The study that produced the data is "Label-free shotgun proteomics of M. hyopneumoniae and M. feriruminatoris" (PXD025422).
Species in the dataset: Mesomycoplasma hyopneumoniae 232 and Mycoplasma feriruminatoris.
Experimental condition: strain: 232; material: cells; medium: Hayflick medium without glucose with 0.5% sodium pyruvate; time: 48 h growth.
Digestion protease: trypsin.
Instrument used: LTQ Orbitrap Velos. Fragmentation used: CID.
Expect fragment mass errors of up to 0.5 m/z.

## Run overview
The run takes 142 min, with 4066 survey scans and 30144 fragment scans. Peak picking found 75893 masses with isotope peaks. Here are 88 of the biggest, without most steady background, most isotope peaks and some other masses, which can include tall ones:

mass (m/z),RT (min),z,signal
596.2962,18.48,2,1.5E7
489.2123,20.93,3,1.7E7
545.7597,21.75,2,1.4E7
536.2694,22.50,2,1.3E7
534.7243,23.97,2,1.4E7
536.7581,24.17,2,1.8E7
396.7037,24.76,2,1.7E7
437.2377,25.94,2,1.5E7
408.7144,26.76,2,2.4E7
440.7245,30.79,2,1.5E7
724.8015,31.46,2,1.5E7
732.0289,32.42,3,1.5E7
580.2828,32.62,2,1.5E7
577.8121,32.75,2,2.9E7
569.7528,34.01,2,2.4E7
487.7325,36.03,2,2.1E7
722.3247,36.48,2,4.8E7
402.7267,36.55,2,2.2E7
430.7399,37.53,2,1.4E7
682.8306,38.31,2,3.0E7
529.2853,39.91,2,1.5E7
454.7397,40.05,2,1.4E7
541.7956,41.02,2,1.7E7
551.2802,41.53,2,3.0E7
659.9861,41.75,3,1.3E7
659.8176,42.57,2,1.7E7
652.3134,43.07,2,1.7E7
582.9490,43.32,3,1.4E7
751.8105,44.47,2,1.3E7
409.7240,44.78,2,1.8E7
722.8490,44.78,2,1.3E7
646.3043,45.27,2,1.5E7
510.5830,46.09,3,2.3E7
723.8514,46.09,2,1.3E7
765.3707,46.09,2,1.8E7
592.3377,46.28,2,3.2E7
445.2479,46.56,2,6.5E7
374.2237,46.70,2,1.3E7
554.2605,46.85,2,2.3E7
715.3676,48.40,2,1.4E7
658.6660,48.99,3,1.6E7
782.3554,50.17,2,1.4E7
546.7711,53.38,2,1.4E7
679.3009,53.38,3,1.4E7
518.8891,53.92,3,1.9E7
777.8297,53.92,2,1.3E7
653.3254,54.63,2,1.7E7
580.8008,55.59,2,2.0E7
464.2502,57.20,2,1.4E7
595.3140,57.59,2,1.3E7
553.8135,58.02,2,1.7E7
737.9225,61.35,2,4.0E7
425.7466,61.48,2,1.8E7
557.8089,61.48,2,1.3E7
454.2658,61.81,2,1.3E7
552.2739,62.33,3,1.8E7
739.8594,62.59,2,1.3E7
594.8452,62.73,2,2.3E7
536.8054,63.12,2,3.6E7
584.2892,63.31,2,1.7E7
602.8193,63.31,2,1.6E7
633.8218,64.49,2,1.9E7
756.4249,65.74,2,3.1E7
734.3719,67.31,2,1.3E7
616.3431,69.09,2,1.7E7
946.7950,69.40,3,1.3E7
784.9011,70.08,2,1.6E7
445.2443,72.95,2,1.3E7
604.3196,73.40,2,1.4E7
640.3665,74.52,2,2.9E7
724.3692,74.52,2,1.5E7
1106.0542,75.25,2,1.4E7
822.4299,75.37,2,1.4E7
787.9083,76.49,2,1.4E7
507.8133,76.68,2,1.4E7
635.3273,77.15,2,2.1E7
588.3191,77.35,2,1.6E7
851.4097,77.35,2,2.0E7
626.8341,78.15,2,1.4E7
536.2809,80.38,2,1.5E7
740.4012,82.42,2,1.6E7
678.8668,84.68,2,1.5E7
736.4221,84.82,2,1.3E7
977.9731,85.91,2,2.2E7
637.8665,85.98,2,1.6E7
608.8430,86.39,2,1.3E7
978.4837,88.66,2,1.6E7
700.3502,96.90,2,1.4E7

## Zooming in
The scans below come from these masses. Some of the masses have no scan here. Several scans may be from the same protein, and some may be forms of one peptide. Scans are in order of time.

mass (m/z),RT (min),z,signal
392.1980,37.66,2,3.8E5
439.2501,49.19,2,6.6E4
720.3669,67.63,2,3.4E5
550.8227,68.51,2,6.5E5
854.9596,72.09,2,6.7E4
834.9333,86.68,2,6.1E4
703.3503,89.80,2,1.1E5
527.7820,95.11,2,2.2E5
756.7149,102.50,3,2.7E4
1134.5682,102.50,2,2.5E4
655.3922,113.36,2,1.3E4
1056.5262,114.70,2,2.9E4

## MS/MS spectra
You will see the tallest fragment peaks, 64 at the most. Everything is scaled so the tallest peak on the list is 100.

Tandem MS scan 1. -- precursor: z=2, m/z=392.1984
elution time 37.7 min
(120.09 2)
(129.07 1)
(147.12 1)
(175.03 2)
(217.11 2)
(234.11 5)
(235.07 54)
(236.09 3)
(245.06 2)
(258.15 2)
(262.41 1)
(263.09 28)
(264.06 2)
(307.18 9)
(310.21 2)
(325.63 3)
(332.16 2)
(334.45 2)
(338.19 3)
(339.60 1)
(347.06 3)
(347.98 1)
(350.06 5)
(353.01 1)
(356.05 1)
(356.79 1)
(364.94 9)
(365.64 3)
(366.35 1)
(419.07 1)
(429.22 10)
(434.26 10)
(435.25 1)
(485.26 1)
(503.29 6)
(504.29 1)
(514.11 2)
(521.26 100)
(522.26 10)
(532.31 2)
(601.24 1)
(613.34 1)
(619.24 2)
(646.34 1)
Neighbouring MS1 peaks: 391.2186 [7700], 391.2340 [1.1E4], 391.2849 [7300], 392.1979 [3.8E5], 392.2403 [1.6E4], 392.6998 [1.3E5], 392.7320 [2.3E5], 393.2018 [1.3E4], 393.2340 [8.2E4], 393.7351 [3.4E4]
Annotation: 234.11 -> y2 | 347.06 -> y3 | 434.26 -> y4 | 521.26 -> y5 | 263.09 -> b2 | 350.06 -> b3 | 503.29 -> y5-H2O | 325.63 -> y6-H2O(2+) | 332.16 -> b3-H2O | 532.31 -> b5-H2O | 235.07 -> a2 | 435.25 -> y4 isotope | 504.29 -> y5-H2O isotope | 522.26 -> y5 isotope
Best match: DFSSISK, high
From: Alkaline amylopullulanas (mhp605, Q5ZZV2, Mesomycoplasma hyopneumoniae)

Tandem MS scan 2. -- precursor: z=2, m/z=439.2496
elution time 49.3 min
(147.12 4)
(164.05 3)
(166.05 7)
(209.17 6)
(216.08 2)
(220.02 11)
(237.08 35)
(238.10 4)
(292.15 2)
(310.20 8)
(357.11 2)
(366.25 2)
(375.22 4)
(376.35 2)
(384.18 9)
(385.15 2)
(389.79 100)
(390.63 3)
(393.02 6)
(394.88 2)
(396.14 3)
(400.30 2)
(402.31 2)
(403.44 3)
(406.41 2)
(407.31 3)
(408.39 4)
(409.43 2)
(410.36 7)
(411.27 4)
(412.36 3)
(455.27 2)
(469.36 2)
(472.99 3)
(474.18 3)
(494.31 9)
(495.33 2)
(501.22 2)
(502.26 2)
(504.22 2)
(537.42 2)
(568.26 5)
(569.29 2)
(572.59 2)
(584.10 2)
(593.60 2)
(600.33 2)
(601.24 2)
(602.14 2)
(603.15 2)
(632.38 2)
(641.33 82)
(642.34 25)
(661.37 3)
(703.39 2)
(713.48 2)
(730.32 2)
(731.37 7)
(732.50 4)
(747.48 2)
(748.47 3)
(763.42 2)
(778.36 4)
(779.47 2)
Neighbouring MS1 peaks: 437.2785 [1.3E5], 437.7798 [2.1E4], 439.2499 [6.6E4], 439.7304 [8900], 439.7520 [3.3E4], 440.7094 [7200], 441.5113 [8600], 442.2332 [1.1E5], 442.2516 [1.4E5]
Annotation: 147.12 -> y1 | 310.20 -> y2 | 494.31 -> y4 | 641.33 -> y5 | 778.36 -> y6 | 389.79 -> y6(2+) | 237.08 -> b2 | 384.18 -> b3 | 455.27 -> b4 | 568.26 -> b5 | 731.37 -> b6 | 292.15 -> y2-H2O | 220.02 -> b2-NH3 | 209.17 -> a2 | 703.39 -> a6 | 385.15 -> b3 isotope | 495.33 -> y4 isotope | 569.29 -> b5 isotope | 642.34 -> y5 isotope | 732.50 -> b6 isotope | 779.47 -> y6 isotope
Best match: VHFAIYK, fairly high
From: Alkaline amylopullulanas (mhp605, Q5ZZV2, Mesomycoplasma hyopneumoniae)

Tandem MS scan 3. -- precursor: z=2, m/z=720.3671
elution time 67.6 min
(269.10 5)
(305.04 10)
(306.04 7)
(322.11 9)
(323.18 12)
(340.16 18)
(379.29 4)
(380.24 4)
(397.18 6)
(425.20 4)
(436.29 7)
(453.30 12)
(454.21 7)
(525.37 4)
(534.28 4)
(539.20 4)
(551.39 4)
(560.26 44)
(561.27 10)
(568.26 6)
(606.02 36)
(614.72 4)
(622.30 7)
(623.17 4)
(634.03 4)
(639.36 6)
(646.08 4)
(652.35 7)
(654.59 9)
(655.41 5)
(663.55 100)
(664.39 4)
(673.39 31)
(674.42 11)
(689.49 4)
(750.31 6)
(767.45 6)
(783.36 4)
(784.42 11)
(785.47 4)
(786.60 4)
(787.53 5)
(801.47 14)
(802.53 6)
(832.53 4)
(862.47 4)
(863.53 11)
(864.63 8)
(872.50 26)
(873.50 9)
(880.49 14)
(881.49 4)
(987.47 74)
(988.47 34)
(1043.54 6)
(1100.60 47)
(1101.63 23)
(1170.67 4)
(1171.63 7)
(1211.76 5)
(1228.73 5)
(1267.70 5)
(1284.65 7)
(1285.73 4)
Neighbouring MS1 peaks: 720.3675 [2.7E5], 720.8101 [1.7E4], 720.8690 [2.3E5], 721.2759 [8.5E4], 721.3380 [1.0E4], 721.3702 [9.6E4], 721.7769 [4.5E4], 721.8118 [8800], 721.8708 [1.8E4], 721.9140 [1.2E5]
Annotation: 269.10 -> y2 | 397.18 -> y3 | 560.26 -> y4 | 673.39 -> y5 | 801.47 -> y6 | 872.50 -> y7 | 987.47 -> y8 | 1100.60 -> y9 | 1228.73 -> y10 | 663.55 -> y11(2+) | 340.16 -> b3 | 453.30 -> b4 | 568.26 -> b5 | 639.36 -> b6 | 767.45 -> b7 | 880.49 -> b8 | 1043.54 -> b9 | 1171.63 -> b10 | 1284.65 -> b11 | 379.29 -> y3-H2O | 380.24 -> y3-NH3 | 784.42 -> y6-NH3 | 606.02 -> y10-H2O(2+) | 654.59 -> y11-H2O(2+) | 322.11 -> b3-H2O | 323.18 -> b3-NH3 | 436.29 -> b4-NH3 | 622.30 -> b6-NH3 | 750.31 -> b7-NH3 | 862.47 -> b8-H2O | 863.53 -> b8-NH3 | 1267.70 -> b11-NH3 | 425.20 -> a4 | 561.27 -> y4 isotope | 674.42 -> y5 isotope | 785.47 -> y6-NH3 isotope | 802.53 -> y6 isotope | 873.50 -> y7 isotope | 881.49 -> b8 isotope | 988.47 -> y8 isotope | 1101.63 -> y9 isotope | 1285.73 -> b11 isotope
Best match: NPQIDAQIYQLH, high
From: Alkaline amylopullulanas (mhp605, Q5ZZV2, Mesomycoplasma hyopneumoniae)

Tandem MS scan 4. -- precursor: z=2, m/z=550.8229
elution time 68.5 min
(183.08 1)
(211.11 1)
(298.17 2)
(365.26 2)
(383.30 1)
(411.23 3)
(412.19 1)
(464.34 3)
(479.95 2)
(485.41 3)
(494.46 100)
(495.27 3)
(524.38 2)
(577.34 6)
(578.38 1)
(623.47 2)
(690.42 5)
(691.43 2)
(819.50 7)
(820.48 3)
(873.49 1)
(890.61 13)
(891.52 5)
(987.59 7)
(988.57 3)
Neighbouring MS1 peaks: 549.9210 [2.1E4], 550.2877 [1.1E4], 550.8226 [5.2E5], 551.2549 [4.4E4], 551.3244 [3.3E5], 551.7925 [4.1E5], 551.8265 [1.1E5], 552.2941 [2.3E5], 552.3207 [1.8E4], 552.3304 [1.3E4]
Annotation: 365.26 -> y3 | 464.34 -> y4 | 577.34 -> y5 | 690.42 -> y6 | 819.50 -> y7 | 890.61 -> y8 | 987.59 -> y9 | 494.46 -> y9(2+) | 411.23 -> b4 | 524.38 -> b5 | 873.49 -> y8-NH3 | 485.41 -> y9-H2O(2+) | 383.30 -> a4 | 412.19 -> b4 isotope | 578.38 -> y5 isotope | 691.43 -> y6 isotope | 820.48 -> y7 isotope | 891.52 -> y8 isotope | 988.57 -> y9 isotope
Best match: IPAEIIVMSK, high
From: Alkaline amylopullulanas (mhp605, Q5ZZV2, Mesomycoplasma hyopneumoniae)

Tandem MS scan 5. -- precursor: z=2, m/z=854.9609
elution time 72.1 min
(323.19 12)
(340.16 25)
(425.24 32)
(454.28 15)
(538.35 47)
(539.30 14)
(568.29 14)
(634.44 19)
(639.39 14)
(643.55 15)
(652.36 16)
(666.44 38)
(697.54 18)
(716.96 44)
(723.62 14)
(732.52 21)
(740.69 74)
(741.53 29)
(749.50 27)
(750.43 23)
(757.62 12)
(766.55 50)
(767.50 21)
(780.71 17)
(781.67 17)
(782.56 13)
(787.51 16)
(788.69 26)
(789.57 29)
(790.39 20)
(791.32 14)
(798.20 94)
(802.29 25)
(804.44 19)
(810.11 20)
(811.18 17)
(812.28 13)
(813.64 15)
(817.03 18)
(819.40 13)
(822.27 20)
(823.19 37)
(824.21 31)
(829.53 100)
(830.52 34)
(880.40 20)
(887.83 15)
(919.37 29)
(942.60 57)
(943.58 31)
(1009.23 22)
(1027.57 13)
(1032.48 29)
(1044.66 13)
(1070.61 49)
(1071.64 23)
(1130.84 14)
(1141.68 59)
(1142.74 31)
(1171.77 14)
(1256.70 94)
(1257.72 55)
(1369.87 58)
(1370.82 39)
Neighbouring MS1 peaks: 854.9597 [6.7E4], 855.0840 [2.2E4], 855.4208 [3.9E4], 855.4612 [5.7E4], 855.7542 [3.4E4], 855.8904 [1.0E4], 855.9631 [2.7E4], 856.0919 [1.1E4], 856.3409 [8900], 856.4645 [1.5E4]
Compared with scan 3, this peptide measures about 269.19 Da heavier. Recurring here: that scan's b3, b5, b6 and b8. Shifted by that mass: scan 3's y2 to 538.35 (y4 here), y3 to 666.44 (y5 here), y4 to 829.53 (y6 here), y5 to 942.60 (y7 here), y6 to 1070.61 (y8 here).
Annotation: 425.24 -> y3 | 538.35 -> y4 | 666.44 -> y5 | 829.53 -> y6 | 942.60 -> y7 | 1070.61 -> y8 | 1141.68 -> y9 | 1256.70 -> y10 | 1369.87 -> y11 | 798.20 -> y13(2+) | 340.16 -> b3 | 568.29 -> b5 | 639.39 -> b6 | 880.40 -> b8 | 323.19 -> b3-NH3 | 749.50 -> y12(2+) or b7-H2O | 539.30 -> y4 isotope | 830.52 -> y6 isotope | 943.58 -> y7 isotope | 1071.64 -> y8 isotope | 1142.74 -> y9 isotope | 1257.72 -> y10 isotope | 1370.82 -> y11 isotope
Best match: NPQIDAQIYQLHIR, high
From: Alkaline amylopullulanas (mhp605, Q5ZZV2, Mesomycoplasma hyopneumoniae)

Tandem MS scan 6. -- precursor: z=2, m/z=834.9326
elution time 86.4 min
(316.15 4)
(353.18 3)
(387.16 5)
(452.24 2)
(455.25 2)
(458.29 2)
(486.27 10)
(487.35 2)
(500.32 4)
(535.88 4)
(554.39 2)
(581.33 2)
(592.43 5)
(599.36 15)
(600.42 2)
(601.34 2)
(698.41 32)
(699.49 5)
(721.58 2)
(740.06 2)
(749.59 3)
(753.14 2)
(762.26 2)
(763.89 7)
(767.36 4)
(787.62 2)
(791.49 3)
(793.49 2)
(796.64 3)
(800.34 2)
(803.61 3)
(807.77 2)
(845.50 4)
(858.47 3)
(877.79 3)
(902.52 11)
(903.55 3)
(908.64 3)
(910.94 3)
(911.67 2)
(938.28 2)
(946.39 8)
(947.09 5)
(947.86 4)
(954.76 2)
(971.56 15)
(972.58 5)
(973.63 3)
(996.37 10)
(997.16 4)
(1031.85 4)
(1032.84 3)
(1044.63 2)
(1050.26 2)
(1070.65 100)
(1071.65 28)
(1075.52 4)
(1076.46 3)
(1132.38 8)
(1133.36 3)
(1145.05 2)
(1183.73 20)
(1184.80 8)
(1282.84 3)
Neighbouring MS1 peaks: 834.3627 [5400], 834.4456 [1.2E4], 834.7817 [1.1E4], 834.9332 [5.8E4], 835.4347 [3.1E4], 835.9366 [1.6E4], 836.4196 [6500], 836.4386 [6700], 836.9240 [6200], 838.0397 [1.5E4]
Annotation: 601.34 -> y5 | 698.41 -> y6 | 845.50 -> y7 | 902.52 -> y8 | 1070.65 -> y10 | 535.88 -> y10(2+) | 1183.73 -> y11 | 592.43 -> y11(2+) | 1282.84 -> y12 | 316.15 -> b3 | 387.16 -> b4 | 486.27 -> b5 | 599.36 -> b6 | 767.36 -> b8 | 971.56 -> b10 | 581.33 -> b6-H2O | 458.29 -> a5 | 600.42 -> b6 isotope | 699.49 -> y6 isotope | 903.55 -> y8 isotope | 972.58 -> b10 isotope | 1071.65 -> y10 isotope | 1184.80 -> y11 isotope
Best match: DEAAVLPAGFPPLDTR, high
From: Alkaline amylopullulanas (mhp605, Q5ZZV2, Mesomycoplasma hyopneumoniae)

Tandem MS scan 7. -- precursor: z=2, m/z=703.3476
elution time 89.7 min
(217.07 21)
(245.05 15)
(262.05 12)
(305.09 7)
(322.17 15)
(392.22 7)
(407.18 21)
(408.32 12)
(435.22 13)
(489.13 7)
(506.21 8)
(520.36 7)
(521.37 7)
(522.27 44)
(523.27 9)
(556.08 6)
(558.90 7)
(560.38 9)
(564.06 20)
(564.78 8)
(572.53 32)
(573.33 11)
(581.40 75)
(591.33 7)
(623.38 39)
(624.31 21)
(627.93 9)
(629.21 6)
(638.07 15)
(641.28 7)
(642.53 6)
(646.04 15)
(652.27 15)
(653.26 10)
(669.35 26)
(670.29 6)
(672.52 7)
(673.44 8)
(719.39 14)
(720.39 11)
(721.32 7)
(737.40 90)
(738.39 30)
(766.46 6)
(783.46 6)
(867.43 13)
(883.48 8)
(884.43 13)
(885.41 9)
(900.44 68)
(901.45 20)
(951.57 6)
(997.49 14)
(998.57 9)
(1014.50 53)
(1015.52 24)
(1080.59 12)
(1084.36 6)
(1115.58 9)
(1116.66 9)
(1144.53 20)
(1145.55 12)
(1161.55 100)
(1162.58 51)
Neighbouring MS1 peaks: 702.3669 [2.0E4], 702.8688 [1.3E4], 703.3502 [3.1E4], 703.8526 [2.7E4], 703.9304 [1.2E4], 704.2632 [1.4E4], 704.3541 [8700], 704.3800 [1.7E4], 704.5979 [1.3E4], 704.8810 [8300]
Annotation: 322.17 -> y2 | 435.22 -> y3 | 522.27 -> y4 | 623.38 -> y5 | 737.40 -> y6 | 900.44 -> y7 | 1014.50 -> y8 | 1161.55 -> y9 | 581.40 -> y9(2+) | 638.07 -> y10(2+) | 245.05 -> b2 | 392.22 -> b3 | 506.21 -> b4 | 669.35 -> b5 | 783.46 -> b6 | 884.43 -> b7 | 1084.36 -> b9 | 305.09 -> y2-NH3 | 719.39 -> y6-H2O | 883.48 -> y7-NH3 | 997.49 -> y8-NH3 | 1144.53 -> y9-NH3 | 489.13 -> b4-NH3 | 652.27 -> b5-NH3 | 867.43 -> b7-NH3 | 217.07 -> a2 | 641.28 -> a5 | 523.27 -> y4 isotope | 624.31 -> y5 isotope | 670.29 -> b5 isotope | 738.39 -> y6 isotope | 885.41 -> b7 isotope | 901.45 -> y7 isotope | 998.57 -> y8-NH3 isotope | 1015.52 -> y8 isotope | 1145.55 -> y9-NH3 isotope | 1162.58 -> y9 isotope
Best match: MIFNYNTSLFR, high
From: Alkaline amylopullulanas (mhp605, Q5ZZV2, Mesomycoplasma hyopneumoniae)

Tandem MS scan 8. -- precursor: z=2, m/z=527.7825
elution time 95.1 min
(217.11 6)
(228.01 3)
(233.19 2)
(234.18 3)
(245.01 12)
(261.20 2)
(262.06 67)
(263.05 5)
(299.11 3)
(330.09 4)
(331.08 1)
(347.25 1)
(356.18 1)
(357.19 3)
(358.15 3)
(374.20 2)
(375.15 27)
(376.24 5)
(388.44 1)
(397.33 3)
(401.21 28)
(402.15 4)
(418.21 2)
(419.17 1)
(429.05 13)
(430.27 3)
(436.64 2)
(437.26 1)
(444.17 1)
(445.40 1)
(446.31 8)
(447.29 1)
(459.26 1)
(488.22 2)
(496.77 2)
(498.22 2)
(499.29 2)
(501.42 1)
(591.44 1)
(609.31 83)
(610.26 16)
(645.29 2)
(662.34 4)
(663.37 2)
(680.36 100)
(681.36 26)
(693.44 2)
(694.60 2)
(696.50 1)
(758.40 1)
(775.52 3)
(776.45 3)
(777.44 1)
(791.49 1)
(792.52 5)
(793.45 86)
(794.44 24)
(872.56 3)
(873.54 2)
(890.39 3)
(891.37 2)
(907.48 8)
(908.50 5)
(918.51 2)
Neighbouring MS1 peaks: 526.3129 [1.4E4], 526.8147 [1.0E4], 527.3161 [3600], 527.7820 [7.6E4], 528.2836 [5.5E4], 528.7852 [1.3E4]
Annotation: 609.31 -> y5 | 680.36 -> y6 | 793.45 -> y7 | 907.48 -> y8 | 446.31 -> b4 | 234.18 -> a2 | 245.01 -> b2-NH3 or y2-NH3 | 262.06 -> y2 or b2 | 375.15 -> b3 or y3 | 447.29 -> b4 isotope | 610.26 -> y5 isotope | 681.36 -> y6 isotope | 794.44 -> y7 isotope
Best match: FNLASFLDK, high
From: Alkaline amylopullulanas (mhp605, Q5ZZV2, Mesomycoplasma hyopneumoniae)

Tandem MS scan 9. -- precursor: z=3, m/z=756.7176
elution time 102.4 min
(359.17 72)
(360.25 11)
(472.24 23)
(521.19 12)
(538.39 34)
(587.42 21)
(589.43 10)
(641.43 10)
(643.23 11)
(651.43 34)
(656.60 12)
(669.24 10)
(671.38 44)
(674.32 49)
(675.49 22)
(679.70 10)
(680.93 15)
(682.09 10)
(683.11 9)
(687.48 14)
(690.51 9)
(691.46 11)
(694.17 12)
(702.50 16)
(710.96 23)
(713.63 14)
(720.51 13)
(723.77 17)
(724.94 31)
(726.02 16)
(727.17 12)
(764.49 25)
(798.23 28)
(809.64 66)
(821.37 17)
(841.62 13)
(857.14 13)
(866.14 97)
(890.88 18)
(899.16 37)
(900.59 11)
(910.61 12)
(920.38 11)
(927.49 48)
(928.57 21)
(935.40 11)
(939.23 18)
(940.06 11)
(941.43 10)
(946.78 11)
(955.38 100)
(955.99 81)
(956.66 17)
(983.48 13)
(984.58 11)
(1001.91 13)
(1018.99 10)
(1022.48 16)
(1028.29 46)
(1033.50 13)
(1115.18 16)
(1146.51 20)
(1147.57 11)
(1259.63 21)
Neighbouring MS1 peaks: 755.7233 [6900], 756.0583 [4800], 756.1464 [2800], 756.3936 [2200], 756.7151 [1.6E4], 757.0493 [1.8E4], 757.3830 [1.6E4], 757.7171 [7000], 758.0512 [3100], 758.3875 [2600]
Annotation: 359.17 -> y3 | 472.24 -> y4 | 587.42 -> y5 | 674.32 -> y6 | 821.37 -> y7 | 935.40 -> y8 | 1022.48 -> y9 | 671.38 -> y12(2+) | 809.64 -> y14(2+) | 866.14 -> y15(2+) | 1028.29 -> y18(2+) | 538.39 -> b5 | 651.43 -> b6 | 764.49 -> b7 | 927.49 -> b8 | 798.23 -> b14(2+) | 841.62 -> b15(2+) | 899.16 -> b16(2+) | 955.38 -> b17(2+) | 360.25 -> y3 isotope | 675.49 -> y6 isotope | 928.57 -> b8 isotope
Best match: VNPNILLYGDFSNFSDLPSR, high
From: Alkaline amylopullulanas (mhp605, Q5ZZV2, Mesomycoplasma hyopneumoniae)

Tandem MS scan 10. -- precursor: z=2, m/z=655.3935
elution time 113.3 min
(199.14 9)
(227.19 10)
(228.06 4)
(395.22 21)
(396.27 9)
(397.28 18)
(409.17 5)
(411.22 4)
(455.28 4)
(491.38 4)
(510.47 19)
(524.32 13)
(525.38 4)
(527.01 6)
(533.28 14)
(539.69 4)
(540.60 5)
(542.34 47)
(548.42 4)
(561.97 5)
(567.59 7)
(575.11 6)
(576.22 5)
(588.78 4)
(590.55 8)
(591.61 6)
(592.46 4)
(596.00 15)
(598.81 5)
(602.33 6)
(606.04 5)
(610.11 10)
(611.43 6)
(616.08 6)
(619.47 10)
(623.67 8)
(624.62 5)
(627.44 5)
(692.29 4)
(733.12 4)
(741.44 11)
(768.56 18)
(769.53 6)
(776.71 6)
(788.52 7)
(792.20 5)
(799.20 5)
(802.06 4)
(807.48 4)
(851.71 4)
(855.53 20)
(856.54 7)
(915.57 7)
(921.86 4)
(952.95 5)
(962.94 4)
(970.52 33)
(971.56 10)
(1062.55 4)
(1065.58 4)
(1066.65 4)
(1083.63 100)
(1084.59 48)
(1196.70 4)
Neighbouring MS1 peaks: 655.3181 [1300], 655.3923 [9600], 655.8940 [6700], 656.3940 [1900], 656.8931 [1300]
Annotation: 395.22 -> y3 | 855.53 -> y7 | 970.52 -> y8 | 1083.63 -> y9 | 1196.70 -> y10 | 227.19 -> b2 | 455.28 -> b4 | 915.57 -> b8 | 1062.55 -> b9 | 1065.58 -> y9-H2O | 533.28 -> y9-H2O(2+) | 199.14 -> a2 | 627.44 -> a6 | 524.32 -> b5-H2O or y4-H2O | 542.34 -> y4 or b5 | 768.56 -> y6 or b7 | 856.54 -> y7 isotope | 971.56 -> y8 isotope | 1084.59 -> y9 isotope
Best match: LILDSLIFFTK, high
From: Alkaline amylopullulanas (mhp605, Q5ZZV2, Mesomycoplasma hyopneumoniae)

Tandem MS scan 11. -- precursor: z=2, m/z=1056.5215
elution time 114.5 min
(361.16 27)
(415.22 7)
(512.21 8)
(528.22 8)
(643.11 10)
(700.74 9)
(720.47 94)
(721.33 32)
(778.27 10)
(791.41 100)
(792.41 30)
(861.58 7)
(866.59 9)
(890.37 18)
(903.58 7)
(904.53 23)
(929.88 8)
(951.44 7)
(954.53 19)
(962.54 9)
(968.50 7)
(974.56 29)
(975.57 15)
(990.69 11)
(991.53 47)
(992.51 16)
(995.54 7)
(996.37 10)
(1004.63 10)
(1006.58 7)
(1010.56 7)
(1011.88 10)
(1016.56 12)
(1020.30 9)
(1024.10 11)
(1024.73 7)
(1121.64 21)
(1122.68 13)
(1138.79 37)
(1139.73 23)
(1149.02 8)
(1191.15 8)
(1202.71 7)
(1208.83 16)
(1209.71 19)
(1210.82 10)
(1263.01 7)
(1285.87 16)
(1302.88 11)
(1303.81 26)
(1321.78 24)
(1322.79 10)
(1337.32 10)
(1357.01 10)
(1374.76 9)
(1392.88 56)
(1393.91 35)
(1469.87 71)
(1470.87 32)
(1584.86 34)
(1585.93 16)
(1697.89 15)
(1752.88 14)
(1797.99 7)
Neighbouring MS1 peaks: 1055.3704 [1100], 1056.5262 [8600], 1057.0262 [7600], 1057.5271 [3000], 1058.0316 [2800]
Annotation: 361.16 -> y2 | 720.47 -> y5 | 791.41 -> y6 | 904.53 -> y7 | 991.53 -> y8 | 1138.79 -> y9 | 1209.71 -> y10 | 1469.87 -> y12 | 1584.86 -> y13 | 1697.89 -> y14 | 415.22 -> b4 | 528.22 -> b5 | 903.58 -> b8 | 974.56 -> b9 | 1121.64 -> b10 | 1208.83 -> b11 | 1321.78 -> b12 | 1392.88 -> b13 | 1303.81 -> b12-H2O | 1374.76 -> b13-H2O | 721.33 -> y5 isotope | 792.41 -> y6 isotope | 975.57 -> b9 isotope | 992.51 -> y8 isotope | 1122.68 -> b10 isotope | 1139.73 -> y9 isotope | 1210.82 -> y10 isotope | 1322.79 -> b12 isotope | 1393.91 -> b13 isotope | 1470.87 -> y12 isotope | 1585.93 -> y13 isotope
Best match: ITEALDPYAFSIAPFDWR, high
From: Alkaline amylopullulanas (mhp605, Q5ZZV2, Mesomycoplasma hyopneumoniae)

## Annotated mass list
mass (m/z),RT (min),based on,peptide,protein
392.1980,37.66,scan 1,DFSSISK,mhp605
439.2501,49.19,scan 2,VHFAIYK,mhp605
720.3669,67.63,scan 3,NPQIDAQIYQLH,mhp605
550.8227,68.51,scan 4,IPAEIIVMSK,mhp605
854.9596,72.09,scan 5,NPQIDAQIYQLHIR,mhp605
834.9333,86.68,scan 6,DEAAVLPAGFPPLDTR,mhp605
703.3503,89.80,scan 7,MIFNYNTSLFR,mhp605
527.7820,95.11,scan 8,FNLASFLDK,mhp605
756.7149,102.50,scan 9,VNPNILLYGDFSNFSDLPSR,mhp605
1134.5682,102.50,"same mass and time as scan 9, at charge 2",VNPNILLYGDFSNFSDLPSR,mhp605
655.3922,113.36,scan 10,LILDSLIFFTK,mhp605
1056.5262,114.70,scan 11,ITEALDPYAFSIAPFDWR,mhp605

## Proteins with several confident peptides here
- Scans 1, 2, 3, 4, 5, 6, 7, 8, 9, 10 and 11: 11 peptides of Alkaline amylopullulanas (mhp605, Q5ZZV2, Mesomycoplasma hyopneumoniae). These scans cover residues 1-11, 44-50, 56-65, 94-111, 141-161, 290-305, 312-322, 331-339 and 352-371 of its 666 residues.